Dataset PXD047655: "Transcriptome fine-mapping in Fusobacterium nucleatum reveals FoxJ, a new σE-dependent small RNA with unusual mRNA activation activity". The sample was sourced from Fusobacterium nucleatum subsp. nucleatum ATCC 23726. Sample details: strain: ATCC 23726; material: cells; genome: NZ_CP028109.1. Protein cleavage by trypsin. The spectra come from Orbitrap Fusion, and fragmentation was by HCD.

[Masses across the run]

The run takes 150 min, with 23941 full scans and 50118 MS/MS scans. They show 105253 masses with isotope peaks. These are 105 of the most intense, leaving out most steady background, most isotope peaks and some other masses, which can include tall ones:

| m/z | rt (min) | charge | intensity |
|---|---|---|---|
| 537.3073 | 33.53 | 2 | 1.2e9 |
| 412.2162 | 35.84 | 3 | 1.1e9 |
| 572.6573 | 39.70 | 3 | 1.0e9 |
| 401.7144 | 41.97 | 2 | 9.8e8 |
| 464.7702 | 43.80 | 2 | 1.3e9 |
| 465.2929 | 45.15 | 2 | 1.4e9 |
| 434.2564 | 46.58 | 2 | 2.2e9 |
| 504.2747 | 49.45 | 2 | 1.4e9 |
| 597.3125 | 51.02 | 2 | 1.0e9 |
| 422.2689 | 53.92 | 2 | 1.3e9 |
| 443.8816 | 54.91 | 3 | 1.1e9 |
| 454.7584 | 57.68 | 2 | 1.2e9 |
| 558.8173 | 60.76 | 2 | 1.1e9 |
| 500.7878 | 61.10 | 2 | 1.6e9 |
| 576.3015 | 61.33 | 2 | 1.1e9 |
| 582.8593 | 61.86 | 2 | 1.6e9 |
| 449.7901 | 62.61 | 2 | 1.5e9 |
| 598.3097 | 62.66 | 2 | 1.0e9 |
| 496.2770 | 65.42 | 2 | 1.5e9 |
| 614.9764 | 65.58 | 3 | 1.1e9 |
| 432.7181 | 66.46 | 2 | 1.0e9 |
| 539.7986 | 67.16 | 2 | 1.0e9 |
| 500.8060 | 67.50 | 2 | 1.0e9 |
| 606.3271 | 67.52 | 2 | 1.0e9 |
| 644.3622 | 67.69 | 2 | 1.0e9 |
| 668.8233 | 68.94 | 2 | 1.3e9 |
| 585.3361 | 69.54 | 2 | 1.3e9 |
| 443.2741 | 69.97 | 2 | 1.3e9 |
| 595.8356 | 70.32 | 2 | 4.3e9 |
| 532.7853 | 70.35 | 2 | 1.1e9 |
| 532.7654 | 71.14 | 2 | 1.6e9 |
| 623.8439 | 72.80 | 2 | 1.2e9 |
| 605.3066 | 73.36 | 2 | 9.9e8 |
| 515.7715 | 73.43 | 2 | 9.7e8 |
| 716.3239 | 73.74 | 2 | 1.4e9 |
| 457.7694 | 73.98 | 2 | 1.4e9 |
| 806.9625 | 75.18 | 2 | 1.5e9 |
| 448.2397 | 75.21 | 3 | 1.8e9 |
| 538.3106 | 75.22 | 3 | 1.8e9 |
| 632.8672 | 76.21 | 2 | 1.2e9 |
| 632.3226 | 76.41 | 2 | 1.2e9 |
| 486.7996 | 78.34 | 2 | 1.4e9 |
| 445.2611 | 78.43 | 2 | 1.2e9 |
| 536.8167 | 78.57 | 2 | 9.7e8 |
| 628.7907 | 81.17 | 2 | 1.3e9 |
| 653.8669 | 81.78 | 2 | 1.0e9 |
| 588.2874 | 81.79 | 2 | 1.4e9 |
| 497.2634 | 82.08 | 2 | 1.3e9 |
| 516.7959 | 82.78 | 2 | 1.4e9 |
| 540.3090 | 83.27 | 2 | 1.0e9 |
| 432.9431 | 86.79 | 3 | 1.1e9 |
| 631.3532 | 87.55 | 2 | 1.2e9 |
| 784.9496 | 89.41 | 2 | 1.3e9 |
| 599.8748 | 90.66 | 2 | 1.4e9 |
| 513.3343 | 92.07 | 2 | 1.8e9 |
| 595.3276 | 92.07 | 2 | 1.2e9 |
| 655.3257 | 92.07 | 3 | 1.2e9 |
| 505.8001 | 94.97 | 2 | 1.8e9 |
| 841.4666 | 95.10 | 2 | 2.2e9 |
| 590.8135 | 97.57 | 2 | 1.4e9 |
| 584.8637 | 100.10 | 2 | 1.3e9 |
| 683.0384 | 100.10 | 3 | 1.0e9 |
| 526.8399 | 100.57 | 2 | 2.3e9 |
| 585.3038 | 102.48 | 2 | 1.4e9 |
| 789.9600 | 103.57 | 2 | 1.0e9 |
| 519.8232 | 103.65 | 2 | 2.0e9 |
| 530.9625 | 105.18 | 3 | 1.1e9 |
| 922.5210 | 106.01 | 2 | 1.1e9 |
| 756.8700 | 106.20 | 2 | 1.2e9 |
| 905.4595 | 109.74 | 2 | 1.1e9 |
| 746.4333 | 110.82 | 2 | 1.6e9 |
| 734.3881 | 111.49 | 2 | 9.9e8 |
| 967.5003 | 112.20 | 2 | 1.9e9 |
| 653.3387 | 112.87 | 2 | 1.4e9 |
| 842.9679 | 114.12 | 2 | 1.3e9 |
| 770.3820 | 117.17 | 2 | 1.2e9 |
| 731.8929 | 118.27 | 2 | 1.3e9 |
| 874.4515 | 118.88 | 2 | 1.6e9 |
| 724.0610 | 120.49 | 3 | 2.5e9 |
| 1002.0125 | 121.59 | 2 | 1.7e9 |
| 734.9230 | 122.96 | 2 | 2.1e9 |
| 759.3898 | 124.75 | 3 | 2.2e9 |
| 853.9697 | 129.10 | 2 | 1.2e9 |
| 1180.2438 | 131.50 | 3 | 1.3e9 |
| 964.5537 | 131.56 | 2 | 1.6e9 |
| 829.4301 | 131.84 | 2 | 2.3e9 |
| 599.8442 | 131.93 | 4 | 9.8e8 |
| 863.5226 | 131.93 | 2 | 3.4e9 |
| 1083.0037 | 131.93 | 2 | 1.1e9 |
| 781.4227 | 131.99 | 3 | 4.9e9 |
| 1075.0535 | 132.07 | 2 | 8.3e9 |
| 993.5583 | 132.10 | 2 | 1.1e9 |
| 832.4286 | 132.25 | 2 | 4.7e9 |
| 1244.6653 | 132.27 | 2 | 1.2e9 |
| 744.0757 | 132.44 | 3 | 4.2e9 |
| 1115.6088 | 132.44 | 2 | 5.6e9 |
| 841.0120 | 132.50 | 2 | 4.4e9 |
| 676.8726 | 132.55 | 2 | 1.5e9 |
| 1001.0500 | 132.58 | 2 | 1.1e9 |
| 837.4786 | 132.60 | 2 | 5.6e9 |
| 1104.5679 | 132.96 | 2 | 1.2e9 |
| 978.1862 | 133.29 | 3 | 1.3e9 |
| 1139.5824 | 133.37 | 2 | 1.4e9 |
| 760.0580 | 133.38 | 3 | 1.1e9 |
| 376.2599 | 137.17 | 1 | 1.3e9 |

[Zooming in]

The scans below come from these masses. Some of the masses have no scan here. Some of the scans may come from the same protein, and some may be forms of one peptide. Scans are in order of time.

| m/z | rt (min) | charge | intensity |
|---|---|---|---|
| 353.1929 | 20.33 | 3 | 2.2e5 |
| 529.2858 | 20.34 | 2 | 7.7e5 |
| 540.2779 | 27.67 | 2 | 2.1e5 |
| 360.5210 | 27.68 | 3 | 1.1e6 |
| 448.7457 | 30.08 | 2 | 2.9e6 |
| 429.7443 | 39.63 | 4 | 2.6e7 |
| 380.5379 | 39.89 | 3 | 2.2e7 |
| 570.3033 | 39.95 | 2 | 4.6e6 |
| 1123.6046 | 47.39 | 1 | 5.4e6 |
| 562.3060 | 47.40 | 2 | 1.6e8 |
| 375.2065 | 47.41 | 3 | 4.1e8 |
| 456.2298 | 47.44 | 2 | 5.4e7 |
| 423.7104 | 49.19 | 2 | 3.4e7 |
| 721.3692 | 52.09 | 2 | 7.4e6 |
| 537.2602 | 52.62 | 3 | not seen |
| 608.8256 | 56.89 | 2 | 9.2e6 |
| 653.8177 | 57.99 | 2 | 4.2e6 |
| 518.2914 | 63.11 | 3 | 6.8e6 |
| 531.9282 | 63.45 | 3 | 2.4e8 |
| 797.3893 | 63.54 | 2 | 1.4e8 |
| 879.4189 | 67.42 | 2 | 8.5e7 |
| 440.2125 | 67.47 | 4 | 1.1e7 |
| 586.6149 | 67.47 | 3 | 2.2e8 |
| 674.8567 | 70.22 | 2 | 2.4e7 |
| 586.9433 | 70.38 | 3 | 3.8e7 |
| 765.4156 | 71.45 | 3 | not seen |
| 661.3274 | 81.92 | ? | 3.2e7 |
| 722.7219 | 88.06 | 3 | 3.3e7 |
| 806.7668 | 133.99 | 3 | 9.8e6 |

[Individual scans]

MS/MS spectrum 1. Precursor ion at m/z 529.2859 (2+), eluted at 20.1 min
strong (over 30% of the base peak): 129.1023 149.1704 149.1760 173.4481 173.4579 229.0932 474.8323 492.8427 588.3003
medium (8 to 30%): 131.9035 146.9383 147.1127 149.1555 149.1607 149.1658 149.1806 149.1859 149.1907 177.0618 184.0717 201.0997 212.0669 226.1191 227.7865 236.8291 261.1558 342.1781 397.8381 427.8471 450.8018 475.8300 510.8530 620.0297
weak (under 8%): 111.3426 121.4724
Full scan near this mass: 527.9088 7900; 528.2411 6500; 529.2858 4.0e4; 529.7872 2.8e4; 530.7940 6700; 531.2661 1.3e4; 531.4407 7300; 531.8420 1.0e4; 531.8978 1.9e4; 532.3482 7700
Candidate peptides:
1. NNLKPTENK (0.98)
Fragment annotation: 147.1127 = y1, 261.1558 = y2, 588.3003 = y5, 229.0932 = b2, 342.1781 = b3, 129.1023 = y1-H2O, 212.0669 = b2-NH3, 201.0997 = a2

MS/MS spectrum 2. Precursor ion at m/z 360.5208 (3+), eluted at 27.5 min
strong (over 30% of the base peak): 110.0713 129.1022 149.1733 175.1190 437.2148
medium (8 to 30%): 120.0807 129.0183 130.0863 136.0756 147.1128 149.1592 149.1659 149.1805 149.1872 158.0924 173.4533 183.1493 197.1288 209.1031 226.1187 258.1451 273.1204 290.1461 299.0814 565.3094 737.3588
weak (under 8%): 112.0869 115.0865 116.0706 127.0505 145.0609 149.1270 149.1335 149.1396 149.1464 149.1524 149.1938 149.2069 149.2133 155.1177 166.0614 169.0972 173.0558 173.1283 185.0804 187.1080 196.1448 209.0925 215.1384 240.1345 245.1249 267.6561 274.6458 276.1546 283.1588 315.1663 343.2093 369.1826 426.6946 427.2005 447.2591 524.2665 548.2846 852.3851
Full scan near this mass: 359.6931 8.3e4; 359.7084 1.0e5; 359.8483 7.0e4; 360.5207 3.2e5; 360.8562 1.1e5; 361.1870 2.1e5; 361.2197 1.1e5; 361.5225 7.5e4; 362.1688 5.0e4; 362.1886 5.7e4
Candidate peptides:
1. KVDGDKFDR (0.99)
Fragment annotation: 175.1190 = y1, 290.1461 = y2, 437.2148 = y3, 565.3094 = y4, 283.1588 = y4 2+, 737.3588 = y6, 369.1826 = y6 2+, 852.3851 = y7, 426.6946 = y7 2+, 158.0924 = y1-NH3, 273.1204 = y2-NH3, 548.2846 = y4-NH3, 274.6458 = y4-NH3 2+, 112.0869 = immonium R-NH3, 120.0807 = immonium F

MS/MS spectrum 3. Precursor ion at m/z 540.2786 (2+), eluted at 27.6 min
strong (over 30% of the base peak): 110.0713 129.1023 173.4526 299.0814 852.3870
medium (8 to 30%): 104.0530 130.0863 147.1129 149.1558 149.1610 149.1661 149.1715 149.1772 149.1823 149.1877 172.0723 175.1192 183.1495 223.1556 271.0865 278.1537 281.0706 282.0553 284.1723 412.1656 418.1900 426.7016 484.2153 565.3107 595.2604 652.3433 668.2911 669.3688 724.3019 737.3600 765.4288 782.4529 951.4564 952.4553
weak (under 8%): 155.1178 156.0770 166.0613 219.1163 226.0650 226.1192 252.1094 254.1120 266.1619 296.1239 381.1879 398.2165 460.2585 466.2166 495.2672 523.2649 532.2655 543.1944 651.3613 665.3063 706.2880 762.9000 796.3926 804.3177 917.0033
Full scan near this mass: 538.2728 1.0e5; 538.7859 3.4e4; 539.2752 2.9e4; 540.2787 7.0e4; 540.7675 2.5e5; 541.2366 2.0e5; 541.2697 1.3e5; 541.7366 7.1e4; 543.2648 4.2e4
Same neutral mass as scan 2, at another charge and at about the same time. Recurring here: scan 2's y1, y4, y6, y7 and y7 2+.
Candidate peptides:
1. KVDGDKFDR (0.90)
2. C(cam)HIATVNHK (0.05)
More than one peptide fits the precursor and some of the fragments.
Fragment annotation (best match): 175.1192 = y1, 565.3107 = y4, 737.3600 = y6, 852.3870 = y7, 426.7016 = y7 2+, 951.4564 = y8, 952.4553 = y8 isotope

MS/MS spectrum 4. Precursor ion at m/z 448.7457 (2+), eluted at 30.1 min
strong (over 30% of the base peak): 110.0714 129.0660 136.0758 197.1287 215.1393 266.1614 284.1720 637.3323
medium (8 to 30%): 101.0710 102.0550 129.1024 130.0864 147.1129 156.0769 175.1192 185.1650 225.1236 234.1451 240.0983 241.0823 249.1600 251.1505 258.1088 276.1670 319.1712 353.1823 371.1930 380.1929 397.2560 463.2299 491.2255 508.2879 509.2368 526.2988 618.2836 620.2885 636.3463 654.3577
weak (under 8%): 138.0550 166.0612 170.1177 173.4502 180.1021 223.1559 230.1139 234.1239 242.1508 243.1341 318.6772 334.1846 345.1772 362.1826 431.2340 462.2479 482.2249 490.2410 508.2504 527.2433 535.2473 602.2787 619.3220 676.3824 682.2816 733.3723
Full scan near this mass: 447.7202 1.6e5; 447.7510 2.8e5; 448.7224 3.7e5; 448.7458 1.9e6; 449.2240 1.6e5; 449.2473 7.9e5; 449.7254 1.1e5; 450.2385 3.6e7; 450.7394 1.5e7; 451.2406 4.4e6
Candidate peptides:
1. EIQEIHK (0.99)
Fragment annotation: 147.1129 = y1, 284.1720 = y2, 397.2560 = y3, 526.2988 = y4, 654.3577 = y5, 243.1341 = b2, 371.1930 = b3, 129.1024 = y1-H2O, 130.0864 = y1-NH3, 266.1614 = y2-H2O, 508.2879 = y4-H2O, 636.3463 = y5-H2O, 637.3323 = y5-NH3, 318.6772 = y5-H2O 2+, 319.1712 = y5-NH3 2+, 225.1236 = b2-H2O, 353.1823 = b3-H2O, 482.2249 = b4-H2O, 102.0550 = a1, 215.1393 = a2, 223.1559 = int(IH-CO), 230.1139 = int(QE-CO), 240.0983 = int(QE-H2O), 242.1508 = int(IQ), 251.1505 = int(IH), 258.1088 = int(QE), 362.1826 = int(EIH-H2O), 380.1929 = int(EIH), 508.2504 = int(QEIH), 101.0710 = immonium Q, 110.0714 = immonium H

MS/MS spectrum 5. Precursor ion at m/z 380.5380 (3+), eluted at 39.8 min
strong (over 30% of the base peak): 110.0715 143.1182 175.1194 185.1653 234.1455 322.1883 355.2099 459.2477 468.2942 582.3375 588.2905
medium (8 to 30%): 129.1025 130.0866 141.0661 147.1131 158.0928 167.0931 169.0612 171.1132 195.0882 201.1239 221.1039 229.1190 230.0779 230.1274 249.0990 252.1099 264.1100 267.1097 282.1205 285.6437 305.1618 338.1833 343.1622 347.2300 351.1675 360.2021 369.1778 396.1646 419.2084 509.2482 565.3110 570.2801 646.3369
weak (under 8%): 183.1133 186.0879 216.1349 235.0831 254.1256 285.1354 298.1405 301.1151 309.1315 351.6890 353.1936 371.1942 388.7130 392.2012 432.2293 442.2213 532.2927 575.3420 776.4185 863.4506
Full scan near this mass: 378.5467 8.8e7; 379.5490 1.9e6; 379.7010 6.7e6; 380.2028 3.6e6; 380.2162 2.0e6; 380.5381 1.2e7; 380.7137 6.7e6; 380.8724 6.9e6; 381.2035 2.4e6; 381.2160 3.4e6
Candidate peptides:
1. IVSGHNLPM(ox)R (0.98)
Fragment annotation: 175.1194 = y1, 419.2084 = y3, 532.2927 = y4, 646.3369 = y5, 392.2012 = y6 2+, 158.0928 = y1-NH3, 355.2099 = y3-CH4SO, 468.2942 = y4-CH4SO, 582.3375 = y5-CH4SO, 360.2021 = y6-CH4SO 2+, 776.4185 = y7-CH4SO, 863.4506 = y8-CH4SO, 185.1653 = a2, 264.1100 = int(SGH-H2O), 282.1205 = int(SGH), 309.1315 = int(GHN), 396.1646 = int(SGHN), 110.0715 = immonium H

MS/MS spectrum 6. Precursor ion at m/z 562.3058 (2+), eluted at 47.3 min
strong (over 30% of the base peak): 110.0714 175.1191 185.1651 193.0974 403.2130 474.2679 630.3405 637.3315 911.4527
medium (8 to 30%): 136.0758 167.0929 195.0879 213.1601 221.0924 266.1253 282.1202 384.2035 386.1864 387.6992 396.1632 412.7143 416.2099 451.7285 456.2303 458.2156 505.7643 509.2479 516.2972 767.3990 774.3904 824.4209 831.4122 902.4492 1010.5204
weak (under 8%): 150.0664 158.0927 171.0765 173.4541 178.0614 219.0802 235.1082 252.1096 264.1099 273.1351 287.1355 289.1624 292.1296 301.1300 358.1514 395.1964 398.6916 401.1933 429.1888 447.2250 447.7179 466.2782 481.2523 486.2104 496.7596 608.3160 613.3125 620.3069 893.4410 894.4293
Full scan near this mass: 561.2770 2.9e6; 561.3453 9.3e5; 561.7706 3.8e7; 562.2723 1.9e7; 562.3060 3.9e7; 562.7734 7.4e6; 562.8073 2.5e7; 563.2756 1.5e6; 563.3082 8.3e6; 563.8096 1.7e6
Compared with scan 5, this peptide measures about 16.00 Da lighter. Shared peaks include that scan's y1. Moved by the same mass, divided by the ion's charge: scan 5's y3 to 403.2130, y4 to 516.2972, y5 to 630.3405, y6 2+ to 384.2035.
Candidate peptides:
1. IVSGHNLPMR (0.99)
Fragment annotation: 175.1191 = y1, 403.2130 = y3, 516.2972 = y4, 630.3405 = y5, 767.3990 = y6, 384.2035 = y6 2+, 824.4209 = y7, 412.7143 = y7 2+, 911.4527 = y8, 456.2303 = y8 2+, 1010.5204 = y9, 505.7643 = y9 2+, 213.1601 = b2, 608.3160 = b6, 158.0927 = y1-NH3, 386.1864 = y3-NH3, 613.3125 = y5-NH3, 893.4410 = y8-H2O, 894.4293 = y8-NH3, 447.2250 = y8-H2O 2+, 447.7179 = y8-NH3 2+, 496.7596 = y9-H2O 2+, 185.1651 = a2, 167.0929 = int(GH-CO), 195.0879 = int(GH), 252.1096 = int(HN), 264.1099 = int(SGH-H2O), 282.1202 = int(SGH), 396.1632 = int(SGHN), 110.0714 = immonium H
Likely also present: GYAGHYGLER/2 at m/z 561.77, with 221.0924 = b2, 292.1296 = b3, 474.2679 = y4, 486.2104 = b5, 637.3315 = y5, 774.3904 = y6, 831.4122 = y7, 902.4492 = y8

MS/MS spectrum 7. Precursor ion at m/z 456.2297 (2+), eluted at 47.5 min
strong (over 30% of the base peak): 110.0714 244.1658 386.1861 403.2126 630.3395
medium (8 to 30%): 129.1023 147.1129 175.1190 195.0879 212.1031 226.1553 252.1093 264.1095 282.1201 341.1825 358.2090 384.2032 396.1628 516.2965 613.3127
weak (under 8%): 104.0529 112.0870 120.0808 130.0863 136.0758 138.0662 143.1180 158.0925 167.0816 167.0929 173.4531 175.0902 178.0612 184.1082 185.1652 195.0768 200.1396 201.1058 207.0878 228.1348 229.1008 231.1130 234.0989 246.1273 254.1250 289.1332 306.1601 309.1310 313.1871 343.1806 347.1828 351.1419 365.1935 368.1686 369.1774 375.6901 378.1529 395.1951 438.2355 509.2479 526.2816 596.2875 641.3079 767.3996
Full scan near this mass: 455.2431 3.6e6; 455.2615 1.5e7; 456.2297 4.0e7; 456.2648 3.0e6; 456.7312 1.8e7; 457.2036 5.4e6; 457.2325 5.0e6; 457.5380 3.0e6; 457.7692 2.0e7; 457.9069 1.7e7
Against scan 6, the neutral mass is about 212.15 Da lighter. Recurring here: that scan's y1, y3, y4, y5, y6 and y6 2+. Shifted by that mass: scan 6's b6 to 396.1628 (b4 here).
Candidate peptides:
1. SGHNLPMR (0.99)
Fragment annotation: 175.1190 = y1, 306.1601 = y2, 403.2126 = y3, 516.2965 = y4, 630.3395 = y5, 767.3996 = y6, 384.2032 = y6 2+, 282.1201 = b3, 396.1628 = b4, 509.2479 = b5, 369.1774 = b7 2+, 158.0925 = y1-NH3, 289.1332 = y2-NH3, 386.1861 = y3-NH3, 613.3127 = y5-NH3, 375.6901 = y6-NH3 2+, 264.1095 = b3-H2O, 378.1529 = b4-H2O, 254.1250 = a3, 368.1686 = a4, 167.0929 = int(GH-CO), 195.0879 = int(GH), 200.1396 = int(NL-CO), 201.1058 = int(PM-CO), 228.1348 = int(NL), 229.1008 = int(PM), 252.1093 = int(HN), 309.1310 = int(GHN), 365.1935 = int(HNL), 104.0529 = immonium M, 110.0714 = immonium H, 112.0870 = immonium R-NH3

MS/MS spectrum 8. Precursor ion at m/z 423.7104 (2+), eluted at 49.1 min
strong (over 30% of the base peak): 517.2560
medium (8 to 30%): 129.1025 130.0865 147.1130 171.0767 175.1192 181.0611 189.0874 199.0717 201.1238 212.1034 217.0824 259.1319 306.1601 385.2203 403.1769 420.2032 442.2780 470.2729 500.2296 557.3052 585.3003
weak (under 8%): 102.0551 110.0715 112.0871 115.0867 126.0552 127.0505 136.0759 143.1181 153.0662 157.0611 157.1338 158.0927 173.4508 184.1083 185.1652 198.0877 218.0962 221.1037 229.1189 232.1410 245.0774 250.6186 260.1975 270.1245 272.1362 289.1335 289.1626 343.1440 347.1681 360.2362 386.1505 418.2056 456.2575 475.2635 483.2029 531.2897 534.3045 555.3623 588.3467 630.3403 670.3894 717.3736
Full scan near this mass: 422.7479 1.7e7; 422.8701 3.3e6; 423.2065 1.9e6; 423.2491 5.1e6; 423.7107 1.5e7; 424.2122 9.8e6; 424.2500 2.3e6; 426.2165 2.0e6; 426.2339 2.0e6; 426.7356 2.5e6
Candidate peptides:
1. ESIPNMR (0.99)
Fragment annotation: 175.1192 = y1, 306.1601 = y2, 420.2032 = y3, 517.2560 = y4, 259.1319 = y4 2+, 630.3403 = y5, 717.3736 = y6, 217.0824 = b2, 158.0927 = y1-NH3, 289.1335 = y2-NH3, 403.1769 = y3-NH3, 500.2296 = y4-NH3, 250.6186 = y4-NH3 2+, 199.0717 = b2-H2O, 102.0551 = a1, 189.0874 = a2, 184.1083 = int(PN-CO), 201.1238 = int(SI), 212.1034 = int(PN), 343.1440 = int(PNM), 112.0871 = immonium R-NH3

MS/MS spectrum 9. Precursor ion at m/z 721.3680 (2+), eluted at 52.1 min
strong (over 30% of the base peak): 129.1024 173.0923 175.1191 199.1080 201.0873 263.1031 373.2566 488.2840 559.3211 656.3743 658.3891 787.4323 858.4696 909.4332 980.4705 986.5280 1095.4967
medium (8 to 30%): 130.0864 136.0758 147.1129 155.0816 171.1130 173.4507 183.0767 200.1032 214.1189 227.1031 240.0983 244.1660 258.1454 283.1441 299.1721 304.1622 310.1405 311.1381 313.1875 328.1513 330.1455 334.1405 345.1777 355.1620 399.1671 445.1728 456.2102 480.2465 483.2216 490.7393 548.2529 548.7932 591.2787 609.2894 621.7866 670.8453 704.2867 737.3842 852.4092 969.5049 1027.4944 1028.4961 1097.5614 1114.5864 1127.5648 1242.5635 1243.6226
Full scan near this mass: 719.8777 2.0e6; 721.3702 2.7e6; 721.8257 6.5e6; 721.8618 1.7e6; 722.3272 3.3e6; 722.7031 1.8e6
Candidate peptides:
1. TPEQQAEVAN(deam)VVR (0.98)
Fragment annotation: 175.1191 = y1, 373.2566 = y3, 488.2840 = y4, 559.3211 = y5, 658.3891 = y6, 787.4323 = y7, 858.4696 = y8, 986.5280 = y9, 1114.5864 = y10, 1243.6226 = y11, 670.8453 = y12 2+, 199.1080 = b2, 328.1513 = b3, 456.2102 = b4, 969.5049 = y9-NH3, 1097.5614 = y10-NH3, 548.7932 = y10-H2O 2+, 310.1405 = b3-H2O, 171.1130 = a2, 355.1620 = int(PEQ), 483.2216 = int(PEQQ)

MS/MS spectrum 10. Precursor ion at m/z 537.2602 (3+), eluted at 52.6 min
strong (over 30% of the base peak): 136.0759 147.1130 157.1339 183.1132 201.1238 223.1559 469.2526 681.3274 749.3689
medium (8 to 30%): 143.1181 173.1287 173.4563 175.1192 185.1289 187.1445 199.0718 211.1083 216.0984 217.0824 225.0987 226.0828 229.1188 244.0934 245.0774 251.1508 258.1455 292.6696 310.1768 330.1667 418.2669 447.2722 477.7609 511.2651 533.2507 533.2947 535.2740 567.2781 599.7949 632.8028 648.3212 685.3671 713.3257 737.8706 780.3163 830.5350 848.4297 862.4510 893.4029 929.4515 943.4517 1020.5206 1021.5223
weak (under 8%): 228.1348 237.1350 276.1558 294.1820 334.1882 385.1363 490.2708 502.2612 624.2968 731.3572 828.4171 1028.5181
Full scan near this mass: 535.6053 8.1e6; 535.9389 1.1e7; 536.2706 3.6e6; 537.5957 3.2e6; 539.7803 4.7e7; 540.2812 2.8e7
Candidate peptides:
1. ALYEDRESIPNM(ox)R (0.90)
Fragment annotation: 175.1192 = y1, 533.2507 = y4, 567.2781 = y9 2+, 713.3257 = y11 2+, 185.1289 = b2, 469.2526 = y4-CH4SO, 535.2740 = y9-CH4SO 2+, 681.3274 = y11-CH4SO 2+, 157.1339 = a2, 136.0759 = immonium Y

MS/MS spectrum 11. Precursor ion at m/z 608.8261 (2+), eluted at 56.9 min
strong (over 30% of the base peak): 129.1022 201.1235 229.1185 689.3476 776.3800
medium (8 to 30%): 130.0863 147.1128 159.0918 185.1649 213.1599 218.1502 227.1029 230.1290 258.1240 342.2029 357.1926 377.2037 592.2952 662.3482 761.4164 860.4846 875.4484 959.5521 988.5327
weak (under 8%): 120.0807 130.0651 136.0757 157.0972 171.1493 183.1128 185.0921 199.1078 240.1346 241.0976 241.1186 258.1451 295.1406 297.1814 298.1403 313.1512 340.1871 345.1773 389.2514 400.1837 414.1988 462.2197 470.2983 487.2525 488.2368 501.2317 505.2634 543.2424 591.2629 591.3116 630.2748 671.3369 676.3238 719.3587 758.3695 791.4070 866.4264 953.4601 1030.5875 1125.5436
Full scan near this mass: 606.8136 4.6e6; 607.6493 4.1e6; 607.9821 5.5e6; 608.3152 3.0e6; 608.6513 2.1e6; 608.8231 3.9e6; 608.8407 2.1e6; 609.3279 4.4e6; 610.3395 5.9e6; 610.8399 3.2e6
Candidate peptides:
1. DILVSPSQTEK (0.99)
Fragment annotation: 147.1128 = y1, 377.2037 = y3, 505.2634 = y4, 592.2952 = y5, 689.3476 = y6, 345.1773 = y6 2+, 776.3800 = y7, 875.4484 = y8, 988.5327 = y9, 229.1185 = b2, 342.2029 = b3, 129.1022 = y1-H2O, 130.0863 = y1-NH3, 258.1451 = y2-H2O, 487.2525 = y4-H2O, 488.2368 = y4-NH3, 671.3369 = y6-H2O, 758.3695 = y7-H2O, 201.1235 = a2, 157.0972 = int(SP-CO), 185.0921 = int(SP), 185.1649 = int(LV-CO), 213.1599 = int(LV), 295.1406 = int(PSQ-H2O), 313.1512 = int(PSQ), 400.1837 = int(SPSQ), 414.1988 = int(PSQT), 543.2424 = int(PSQTE)
Likely also present: KEVLPEATSFKEDEAK/3 at m/z 607.65, with 218.1502 = y2, 462.2197 = y4, 470.2983 = b4, 591.2629 = y5, 719.3587 = y6, 866.4264 = y7, 953.4601 = y8, 1125.5436 = y10

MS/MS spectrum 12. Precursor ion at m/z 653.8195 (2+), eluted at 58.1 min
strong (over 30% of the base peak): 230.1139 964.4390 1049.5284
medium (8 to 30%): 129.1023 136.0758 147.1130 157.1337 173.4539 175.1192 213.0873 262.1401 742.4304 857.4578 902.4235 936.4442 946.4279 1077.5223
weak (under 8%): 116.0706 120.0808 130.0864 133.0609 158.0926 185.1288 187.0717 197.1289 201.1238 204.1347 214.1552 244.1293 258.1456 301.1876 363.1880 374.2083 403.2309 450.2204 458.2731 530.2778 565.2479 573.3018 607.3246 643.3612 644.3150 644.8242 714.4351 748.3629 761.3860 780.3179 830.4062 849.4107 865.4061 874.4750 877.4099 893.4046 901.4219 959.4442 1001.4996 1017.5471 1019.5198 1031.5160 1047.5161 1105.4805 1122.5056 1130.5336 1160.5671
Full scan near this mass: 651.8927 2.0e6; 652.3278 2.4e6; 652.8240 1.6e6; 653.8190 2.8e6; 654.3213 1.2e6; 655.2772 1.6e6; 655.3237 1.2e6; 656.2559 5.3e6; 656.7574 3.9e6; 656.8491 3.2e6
Candidate peptides:
1. ALYEDRESIPN (0.99)
Fragment annotation: 133.0609 = y1, 230.1139 = y2, 830.4062 = y7, 959.4442 = y8, 1122.5056 = y9, 185.1288 = b2, 748.3629 = b6, 877.4099 = b7, 964.4390 = b8, 1077.5223 = b9, 213.0873 = y2-NH3, 1105.4805 = y9-NH3, 946.4279 = b8-H2O, 157.1337 = a2, 849.4107 = a7, 936.4442 = a8, 1049.5284 = a9, 201.1238 = int(SI), 136.0758 = immonium Y

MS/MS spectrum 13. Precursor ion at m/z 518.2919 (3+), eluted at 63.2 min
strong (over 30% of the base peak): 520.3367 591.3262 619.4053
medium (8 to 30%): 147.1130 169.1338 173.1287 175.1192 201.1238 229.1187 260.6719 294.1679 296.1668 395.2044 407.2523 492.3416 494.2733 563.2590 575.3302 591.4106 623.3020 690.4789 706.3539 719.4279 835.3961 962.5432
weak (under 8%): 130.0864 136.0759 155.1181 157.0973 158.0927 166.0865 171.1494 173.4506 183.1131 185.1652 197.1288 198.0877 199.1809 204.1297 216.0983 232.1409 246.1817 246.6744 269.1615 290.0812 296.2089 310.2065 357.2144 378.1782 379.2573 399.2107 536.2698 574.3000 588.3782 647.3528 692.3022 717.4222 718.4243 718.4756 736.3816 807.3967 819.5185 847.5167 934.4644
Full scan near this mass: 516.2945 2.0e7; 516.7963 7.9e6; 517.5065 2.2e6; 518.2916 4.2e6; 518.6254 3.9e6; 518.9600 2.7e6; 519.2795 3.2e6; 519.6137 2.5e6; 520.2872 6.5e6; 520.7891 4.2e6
Candidate peptides:
1. RHILVVEDPVYGR (0.99)
Fragment annotation: 175.1192 = y1, 232.1409 = y2, 395.2044 = y3, 494.2733 = y4, 591.3262 = y5, 296.1668 = y5 2+, 706.3539 = y6, 835.3961 = y7, 934.4644 = y8, 294.1679 = b2, 407.2523 = b3, 204.1297 = b3 2+, 520.3367 = b4, 260.6719 = b4 2+, 619.4053 = b5, 310.2065 = b5 2+, 718.4756 = b6, 847.5167 = b7, 962.5432 = b8, 158.0927 = y1-NH3, 378.1782 = y3-NH3, 574.3000 = y5-NH3, 379.2573 = a3, 492.3416 = a4, 591.4106 = a5, 690.4789 = a6, 819.5185 = a7, 169.1338 = int(PV-CO), 197.1288 = int(PV), 201.1238 = int(VE-CO), 229.1187 = int(VE), 136.0759 = immonium Y

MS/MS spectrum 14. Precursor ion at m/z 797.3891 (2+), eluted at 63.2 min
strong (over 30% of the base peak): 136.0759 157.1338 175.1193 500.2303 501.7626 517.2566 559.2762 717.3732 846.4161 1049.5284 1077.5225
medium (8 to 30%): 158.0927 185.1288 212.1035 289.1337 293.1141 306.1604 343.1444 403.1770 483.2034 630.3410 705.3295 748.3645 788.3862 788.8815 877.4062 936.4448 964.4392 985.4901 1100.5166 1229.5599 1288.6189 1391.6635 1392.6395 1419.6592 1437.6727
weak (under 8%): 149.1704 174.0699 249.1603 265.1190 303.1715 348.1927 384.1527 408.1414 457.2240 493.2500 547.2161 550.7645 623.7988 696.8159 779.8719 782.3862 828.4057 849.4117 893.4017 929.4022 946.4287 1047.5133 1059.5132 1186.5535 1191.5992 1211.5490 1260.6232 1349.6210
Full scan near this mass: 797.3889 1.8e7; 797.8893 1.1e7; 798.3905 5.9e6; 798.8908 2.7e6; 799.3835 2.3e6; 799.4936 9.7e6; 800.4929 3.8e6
Against scan 10, the neutral mass is about 16.00 Da lighter. The peaks in common include that scan's b2 and y1. Shifted by that mass, divided by the ion's charge: that scan's y4 to 517.2566, y9 2+ to 559.2762, y11 2+ to 705.3295.
Candidate peptides:
1. ALYEDRESIPNMR (0.99)
Fragment annotation: 175.1193 = y1, 306.1604 = y2, 517.2566 = y4, 630.3410 = y5, 717.3732 = y6, 846.4161 = y7, 501.7626 = y8 2+, 559.2762 = y9 2+, 623.7988 = y10 2+, 705.3295 = y11 2+, 185.1288 = b2, 348.1927 = b3, 748.3645 = b6, 877.4062 = b7, 964.4392 = b8, 1077.5225 = b9, 1288.6189 = b11, 1419.6592 = b12, 158.0927 = y1-NH3, 289.1337 = y2-NH3, 403.1770 = y3-NH3, 500.2303 = y4-NH3, 828.4057 = y7-H2O, 985.4901 = y8-NH3, 493.2500 = y8-NH3 2+, 1100.5166 = y9-NH3, 550.7645 = y9-NH3 2+, 1229.5599 = y10-NH3, 696.8159 = y11-NH3 2+, 946.4287 = b8-H2O, 1059.5132 = b9-H2O, 157.1338 = a2, 849.4117 = a7, 936.4448 = a8, 1049.5284 = a9, 1260.6232 = a11, 1391.6635 = a12, 788.3862 = prec-H2O 2+, 788.8815 = prec-NH3 2+, 212.1035 = int(PN), 265.1190 = int(YE-CO), 293.1141 = int(YE), 343.1444 = int(PNM), 408.1414 = int(YED), 136.0759 = immonium Y

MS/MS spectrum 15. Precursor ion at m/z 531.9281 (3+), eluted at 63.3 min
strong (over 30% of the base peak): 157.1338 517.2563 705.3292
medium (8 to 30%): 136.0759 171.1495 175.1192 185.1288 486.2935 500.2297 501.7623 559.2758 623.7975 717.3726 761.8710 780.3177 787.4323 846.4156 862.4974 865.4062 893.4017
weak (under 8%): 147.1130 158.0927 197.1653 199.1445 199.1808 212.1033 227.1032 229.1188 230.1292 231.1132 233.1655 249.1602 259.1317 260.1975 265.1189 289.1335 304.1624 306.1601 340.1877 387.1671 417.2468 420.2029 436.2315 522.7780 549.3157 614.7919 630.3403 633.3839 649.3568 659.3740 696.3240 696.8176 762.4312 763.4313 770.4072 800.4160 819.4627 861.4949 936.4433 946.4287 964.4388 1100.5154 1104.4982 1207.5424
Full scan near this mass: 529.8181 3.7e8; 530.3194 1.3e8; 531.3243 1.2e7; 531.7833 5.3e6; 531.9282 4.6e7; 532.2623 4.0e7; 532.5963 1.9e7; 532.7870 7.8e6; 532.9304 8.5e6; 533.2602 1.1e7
Same neutral mass as scan 14, in a different charge state and at about the same time. Recurring here: that scan's y4, y5, y6, y7, y8 2+, y9 2+, y10 2+ and y11 2+.
Candidate peptides:
1. ALYEDRESIPNMR (0.99)
Fragment annotation: 175.1192 = y1, 306.1601 = y2, 420.2029 = y3, 517.2563 = y4, 259.1317 = y4 2+, 630.3403 = y5, 717.3726 = y6, 846.4156 = y7, 501.7623 = y8 2+, 559.2758 = y9 2+, 623.7975 = y10 2+, 705.3292 = y11 2+, 761.8710 = y12 2+, 185.1288 = b2, 964.4388 = b8, 158.0927 = y1-NH3, 289.1335 = y2-NH3, 500.2297 = y4-NH3, 1100.5154 = y9-NH3, 614.7919 = y10-H2O 2+, 696.3240 = y11-H2O 2+, 696.8176 = y11-NH3 2+, 946.4287 = b8-H2O, 157.1338 = a2, 936.4433 = a8, 212.1033 = int(PN), 136.0759 = immonium Y

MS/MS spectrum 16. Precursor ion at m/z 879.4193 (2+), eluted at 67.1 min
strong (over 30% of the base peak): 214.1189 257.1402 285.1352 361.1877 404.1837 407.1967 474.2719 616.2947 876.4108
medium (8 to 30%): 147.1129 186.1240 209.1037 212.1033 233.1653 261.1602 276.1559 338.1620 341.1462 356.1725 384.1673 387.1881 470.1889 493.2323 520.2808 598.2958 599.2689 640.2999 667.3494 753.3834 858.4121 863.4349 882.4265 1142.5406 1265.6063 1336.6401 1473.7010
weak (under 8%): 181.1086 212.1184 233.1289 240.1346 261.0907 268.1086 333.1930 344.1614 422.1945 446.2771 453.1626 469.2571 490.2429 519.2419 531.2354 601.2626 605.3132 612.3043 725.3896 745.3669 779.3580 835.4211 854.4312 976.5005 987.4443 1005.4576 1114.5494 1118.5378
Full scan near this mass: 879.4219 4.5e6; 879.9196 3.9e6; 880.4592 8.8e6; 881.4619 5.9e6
Candidate peptides:
1. HFHAFLEPYPNEEK (0.99)
Fragment annotation: 147.1129 = y1, 276.1559 = y2, 519.2419 = y4, 616.2947 = y5, 779.3580 = y6, 876.4108 = y7, 1005.4576 = y8, 1118.5378 = y9, 1265.6063 = y10, 1336.6401 = y11, 1473.7010 = y12, 285.1352 = b2, 422.1945 = b3, 493.2323 = b4, 640.2999 = b5, 753.3834 = b6, 882.4265 = b7, 490.2429 = b8 2+, 1142.5406 = b9, 387.1881 = y3-H2O, 599.2689 = y5-NH3, 987.4443 = y8-H2O, 404.1837 = b3-H2O, 257.1402 = a2, 612.3043 = a5, 725.3896 = a6, 854.4312 = a7, 1114.5494 = a9, 181.1086 = int(HA-CO), 209.1037 = int(HA), 212.1033 = int(PN), 233.1653 = int(FL-CO), 261.1602 = int(FL), 341.1462 = int(PNE), 356.1725 = int(FHA), 469.2571 = int(HAFL), 470.1889 = int(PNEE), 601.2626 = int(PYPNE)

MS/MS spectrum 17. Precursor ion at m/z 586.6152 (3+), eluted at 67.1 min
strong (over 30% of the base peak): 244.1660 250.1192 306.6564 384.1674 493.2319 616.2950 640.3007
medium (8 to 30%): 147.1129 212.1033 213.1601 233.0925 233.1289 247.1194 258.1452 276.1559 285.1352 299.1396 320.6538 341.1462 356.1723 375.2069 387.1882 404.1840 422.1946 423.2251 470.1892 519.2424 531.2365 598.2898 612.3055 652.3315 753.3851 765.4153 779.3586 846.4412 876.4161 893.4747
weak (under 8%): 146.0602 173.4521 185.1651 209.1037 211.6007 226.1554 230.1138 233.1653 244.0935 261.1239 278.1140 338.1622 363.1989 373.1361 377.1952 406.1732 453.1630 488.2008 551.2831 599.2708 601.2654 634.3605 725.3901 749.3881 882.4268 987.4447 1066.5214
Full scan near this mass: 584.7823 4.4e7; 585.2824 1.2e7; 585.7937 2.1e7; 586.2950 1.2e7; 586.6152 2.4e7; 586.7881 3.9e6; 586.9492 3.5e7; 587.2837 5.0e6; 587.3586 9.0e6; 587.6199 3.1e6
Same neutral mass as scan 16, at another charge and at about the same time. Recurring here: that scan's b6, b7, y1, y2, y4, y5, y6 and y7.
Candidate peptides:
1. HFHAFLEPYPNEEK (0.99)
Fragment annotation: 147.1129 = y1, 276.1559 = y2, 519.2424 = y4, 616.2950 = y5, 779.3586 = y6, 876.4161 = y7, 285.1352 = b2, 422.1946 = b3, 211.6007 = b3 2+, 493.2319 = b4, 247.1194 = b4 2+, 640.3007 = b5, 320.6538 = b5 2+, 753.3851 = b6, 377.1952 = b6 2+, 882.4268 = b7, 258.1452 = y2-H2O, 387.1882 = y3-H2O, 598.2898 = y5-H2O, 599.2708 = y5-NH3, 987.4447 = y8-H2O, 404.1840 = b3-H2O, 612.3055 = a5, 725.3901 = a6, 209.1037 = int(HA), 212.1033 = int(PN), 233.1289 = int(PY-CO), 244.0935 = int(NE), 261.1239 = int(PY), 341.1462 = int(PNE), 356.1723 = int(FHA), 373.1361 = int(NEE), 470.1892 = int(PNEE), 601.2654 = int(PYPNE)

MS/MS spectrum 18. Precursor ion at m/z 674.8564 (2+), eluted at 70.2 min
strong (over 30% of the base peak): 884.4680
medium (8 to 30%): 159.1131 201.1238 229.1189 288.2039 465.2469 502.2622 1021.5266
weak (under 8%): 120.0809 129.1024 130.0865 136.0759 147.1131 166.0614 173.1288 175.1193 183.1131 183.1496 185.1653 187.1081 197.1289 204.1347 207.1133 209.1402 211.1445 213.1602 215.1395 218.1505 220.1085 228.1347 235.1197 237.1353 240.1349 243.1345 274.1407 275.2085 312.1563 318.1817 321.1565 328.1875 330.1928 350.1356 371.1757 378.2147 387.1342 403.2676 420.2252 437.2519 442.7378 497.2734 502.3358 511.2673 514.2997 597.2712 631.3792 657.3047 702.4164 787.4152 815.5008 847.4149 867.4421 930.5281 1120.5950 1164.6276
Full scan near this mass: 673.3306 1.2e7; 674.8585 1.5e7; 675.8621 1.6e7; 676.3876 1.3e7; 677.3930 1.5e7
Candidate peptides:
1. DIVHPIC(cam)PELR (0.99)
Fragment annotation: 175.1193 = y1, 288.2039 = y2, 514.2997 = y4, 787.4152 = y6, 884.4680 = y7, 442.7378 = y7 2+, 1021.5266 = y8, 511.2673 = y8 2+, 1120.5950 = y9, 229.1189 = b2, 328.1875 = b3, 465.2469 = b4, 497.2734 = y4-NH3, 657.3047 = y5-NH3, 867.4421 = y7-NH3, 502.2622 = y8-H2O 2+, 201.1238 = a2, 437.2519 = a4, 183.1496 = int(PI-CO), 185.1653 = int(IV-CO), 209.1402 = int(VH-CO), 211.1445 = int(PI), 213.1602 = int(IV), 215.1395 = int(EL-CO), 235.1197 = int(HP), 237.1353 = int(VH), 243.1345 = int(EL), 371.1757 = int(PIC(cam)), 387.1342 = int(C(cam)PE), 597.2712 = int(PIC(cam)PE)

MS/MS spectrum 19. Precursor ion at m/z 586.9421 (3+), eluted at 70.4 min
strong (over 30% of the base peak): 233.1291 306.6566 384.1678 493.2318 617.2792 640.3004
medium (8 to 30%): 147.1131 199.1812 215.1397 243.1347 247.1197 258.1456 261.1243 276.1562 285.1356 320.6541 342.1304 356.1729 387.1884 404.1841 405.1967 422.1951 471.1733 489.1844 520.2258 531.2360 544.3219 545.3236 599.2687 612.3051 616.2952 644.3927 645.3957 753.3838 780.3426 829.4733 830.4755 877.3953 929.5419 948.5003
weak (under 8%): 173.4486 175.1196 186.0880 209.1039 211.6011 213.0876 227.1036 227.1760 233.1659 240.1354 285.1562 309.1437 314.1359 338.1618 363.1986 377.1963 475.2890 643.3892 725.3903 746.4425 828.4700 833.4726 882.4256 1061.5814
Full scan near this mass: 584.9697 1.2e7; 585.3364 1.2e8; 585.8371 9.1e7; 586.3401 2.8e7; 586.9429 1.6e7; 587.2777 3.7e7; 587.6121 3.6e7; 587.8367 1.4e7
Compared with scan 16, this peptide measures about 0.98 Da heavier. Recurring here: that scan's b2, b3, b4, b5, b6, b7, y1 and y2. Shifted by that mass: that scan's y4 to 520.2258, y5 to 617.2792, y6 to 780.3426, y7 to 877.3953.
Candidate peptides:
1. HFHAFLEPYPN(deam)EEK (0.99)
Fragment annotation: 147.1131 = y1, 276.1562 = y2, 405.1967 = y3, 520.2258 = y4, 617.2792 = y5, 309.1437 = y5 2+, 780.3426 = y6, 877.3953 = y7, 285.1356 = b2, 422.1951 = b3, 211.6011 = b3 2+, 493.2318 = b4, 247.1197 = b4 2+, 640.3004 = b5, 320.6541 = b5 2+, 753.3838 = b6, 377.1963 = b6 2+, 882.4256 = b7, 258.1456 = y2-H2O, 387.1884 = y3-H2O, 599.2687 = y5-H2O, 404.1841 = b3-H2O, 612.3051 = a5, 725.3903 = a6, 209.1039 = int(HA), 213.0876 = int(PN(deam)), 215.1397 = int(LE-CO), 227.1036 = int(EP), 233.1291 = int(PY-CO), 243.1347 = int(LE), 261.1243 = int(PY), 342.1304 = int(PN(deam)E), 356.1729 = int(FHA), 471.1733 = int(PN(deam)EE)

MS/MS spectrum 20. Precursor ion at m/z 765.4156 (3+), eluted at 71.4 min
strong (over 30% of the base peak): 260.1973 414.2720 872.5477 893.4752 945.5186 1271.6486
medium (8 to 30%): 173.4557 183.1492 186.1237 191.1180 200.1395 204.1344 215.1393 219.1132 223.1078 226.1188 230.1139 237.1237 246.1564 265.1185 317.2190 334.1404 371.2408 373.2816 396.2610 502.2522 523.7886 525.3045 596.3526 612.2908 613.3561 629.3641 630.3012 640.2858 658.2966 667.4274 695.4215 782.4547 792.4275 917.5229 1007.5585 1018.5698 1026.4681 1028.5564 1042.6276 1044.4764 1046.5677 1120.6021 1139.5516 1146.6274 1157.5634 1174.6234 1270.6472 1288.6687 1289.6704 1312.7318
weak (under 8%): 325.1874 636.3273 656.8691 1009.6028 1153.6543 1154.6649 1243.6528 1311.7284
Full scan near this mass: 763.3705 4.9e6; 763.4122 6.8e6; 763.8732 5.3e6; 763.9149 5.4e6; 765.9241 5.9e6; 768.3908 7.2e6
Candidate peptides:
1. LTRPQVSYTQNITYSQPLGK (0.90)
Fragment annotation: 204.1344 = y2, 317.2190 = y3, 414.2720 = y4, 629.3641 = y6, 792.4275 = y7, 893.4752 = y8, 1120.6021 = y10, 215.1393 = b2, 371.2408 = b3, 186.1237 = b3 2+, 596.3526 = b5, 695.4215 = b6, 782.4547 = b7, 945.5186 = b8, 1046.5677 = b9, 523.7886 = b9 2+, 1174.6234 = b10, 1288.6687 = b11, 396.2610 = y4-H2O, 525.3045 = y5-NH3, 1028.5564 = b9-H2O, 1270.6472 = b11-H2O, 1271.6486 = b11-NH3, 636.3273 = b11-NH3 2+, 667.4274 = a6, 917.5229 = a8, 1018.5698 = a9, 1146.6274 = a10, 226.1188 = int(PQ), 230.1139 = int(TQ), 237.1237 = int(YT-CO), 265.1185 = int(YT), 325.1874 = int(PQV), 1289.6704 = b11 isotope

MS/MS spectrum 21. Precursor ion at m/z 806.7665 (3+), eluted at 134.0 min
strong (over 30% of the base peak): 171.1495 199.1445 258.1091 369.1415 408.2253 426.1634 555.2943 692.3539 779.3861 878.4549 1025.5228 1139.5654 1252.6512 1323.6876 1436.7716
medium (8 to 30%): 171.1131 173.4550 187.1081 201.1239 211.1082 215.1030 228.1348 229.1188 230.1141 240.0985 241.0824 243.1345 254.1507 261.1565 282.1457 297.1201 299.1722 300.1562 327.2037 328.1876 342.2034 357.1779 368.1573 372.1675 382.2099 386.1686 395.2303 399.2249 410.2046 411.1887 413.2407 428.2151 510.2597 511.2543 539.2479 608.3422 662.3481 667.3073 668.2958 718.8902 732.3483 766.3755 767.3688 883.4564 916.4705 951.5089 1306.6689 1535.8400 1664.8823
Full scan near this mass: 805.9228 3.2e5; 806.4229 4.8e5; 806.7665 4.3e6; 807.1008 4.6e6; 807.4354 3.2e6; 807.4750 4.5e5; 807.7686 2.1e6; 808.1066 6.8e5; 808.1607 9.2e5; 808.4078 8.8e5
Candidate peptides:
1. VVQEQGIEVIALNFVSHFFGGK (0.99)
Fragment annotation: 261.1565 = y3, 408.2253 = y4, 555.2943 = y5, 692.3539 = y6, 779.3861 = y7, 878.4549 = y8, 1025.5228 = y9, 1139.5654 = y10, 1252.6512 = y11, 1323.6876 = y12, 662.3481 = y12 2+, 1436.7716 = y13, 718.8902 = y13 2+, 1535.8400 = y14, 1664.8823 = y15, 199.1445 = b2, 327.2037 = b3, 883.4564 = b8, 187.1081 = y2-NH3, 1306.6689 = y12-NH3, 171.1495 = a2, 171.1131 = int(GI), 201.1239 = int(EV-CO), 211.1082 = int(EV-H2O), 228.1348 = int(VQ), 229.1188 = int(EV), 230.1141 = int(QE-CO), 240.0985 = int(QE-H2O), 243.1345 = int(IE), 258.1091 = int(QE), 282.1457 = int(GIE-H2O), 299.1722 = int(QGI), 300.1562 = int(GIE), 342.2034 = int(IEV), 357.1779 = int(VQE), 368.1573 = int(QEQ-H2O), 372.1675 = int(SHF), 386.1686 = int(QEQ), 399.2249 = int(GIEV), 413.2407 = int(EVIA), 428.2151 = int(EQGI)

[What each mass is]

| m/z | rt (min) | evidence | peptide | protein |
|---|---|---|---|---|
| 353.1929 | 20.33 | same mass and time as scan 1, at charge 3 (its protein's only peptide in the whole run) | NNLKPTENK | Sodium/glutamate symporter (A0A133NFU0) (rests on one peptide) |
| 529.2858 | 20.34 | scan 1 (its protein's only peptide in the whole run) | NNLKPTENK | Sodium/glutamate symporter (A0A133NFU0) (rests on one peptide) |
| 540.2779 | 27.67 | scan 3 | KVDGDKFDR | spoVG |
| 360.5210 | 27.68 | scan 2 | KVDGDKFDR | spoVG |
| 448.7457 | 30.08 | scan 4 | EIQEIHK | BD-FAE-like domain-containing protein (D5RCC1) |
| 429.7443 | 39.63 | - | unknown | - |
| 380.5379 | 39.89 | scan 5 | IVSGHNLPM(ox)R | tnaA |
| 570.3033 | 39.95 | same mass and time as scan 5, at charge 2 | IVSGHNLPM(ox)R | tnaA |
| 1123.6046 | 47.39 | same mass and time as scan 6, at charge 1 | IVSGHNLPMR | tnaA |
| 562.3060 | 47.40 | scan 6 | IVSGHNLPMR | tnaA |
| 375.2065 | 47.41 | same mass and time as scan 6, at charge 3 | IVSGHNLPMR | tnaA |
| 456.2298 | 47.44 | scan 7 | SGHNLPMR | tnaA |
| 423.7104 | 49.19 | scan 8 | ESIPNMR | tnaA |
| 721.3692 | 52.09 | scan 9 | TPEQQAEVAN(deam)VVR | tnaA |
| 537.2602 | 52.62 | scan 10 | ALYEDRESIPNM(ox)R | tnaA |
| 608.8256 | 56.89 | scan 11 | DILVSPSQTEK | BD-FAE-like domain-containing protein (D5RCC1) |
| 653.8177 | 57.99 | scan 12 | ALYEDRESIPN | tnaA |
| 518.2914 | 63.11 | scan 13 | RHILVVEDPVYGR | Thiamine biosynthesis protein (D5RAH3) |
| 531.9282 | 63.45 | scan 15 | ALYEDRESIPNMR | tnaA |
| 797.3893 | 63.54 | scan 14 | ALYEDRESIPNMR | tnaA |
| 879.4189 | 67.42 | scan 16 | HFHAFLEPYPNEEK | tnaA |
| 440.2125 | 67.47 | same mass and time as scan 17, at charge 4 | HFHAFLEPYPNEEK | tnaA |
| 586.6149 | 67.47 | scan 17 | HFHAFLEPYPNEEK | tnaA |
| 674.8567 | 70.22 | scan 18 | DIVHPIC(cam)PELR | spoVG |
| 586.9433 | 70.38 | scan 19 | HFHAFLEPYPN(deam)EEK | tnaA |
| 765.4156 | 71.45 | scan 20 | LTRPQVSYTQNITYSQPLGK | BD-FAE-like domain-containing protein (D5RCC1) |
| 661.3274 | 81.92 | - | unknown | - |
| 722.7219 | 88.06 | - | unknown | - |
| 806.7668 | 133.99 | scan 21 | VVQEQGIEVIALNFVSHFFGGK | Thiamine biosynthesis protein (D5RAH3) |

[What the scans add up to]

- Scans 2, 3 and 18: 2 peptides of Putative septation protein SpoVG (spoVG, Q8RH88). These scans cover residues 10-18 and 61-71 of its 93 residues.
- Scans 4, 11 and 20: 3 peptides of BD-FAE-like domain-containing protein (HMPREF0397_0856, D5RCC1). These scans cover residues 30-49, 201-207 and 260-270 of its 316 residues.
- Scans 5, 6, 7, 8, 9, 10, 12, 14, 15, 16, 17 and 19: 7 peptides of Beta-eliminating lyase (tnaA, D5RF17). These scans cover residues 475-487 and 509-545 of its 545 residues.
- Scans 13 and 21: 2 peptides of Thiamine biosynthesis protein (HMPREF0397_0208, D5RAH3). These scans cover residues 22-43 and 66-78 of its 333 residues.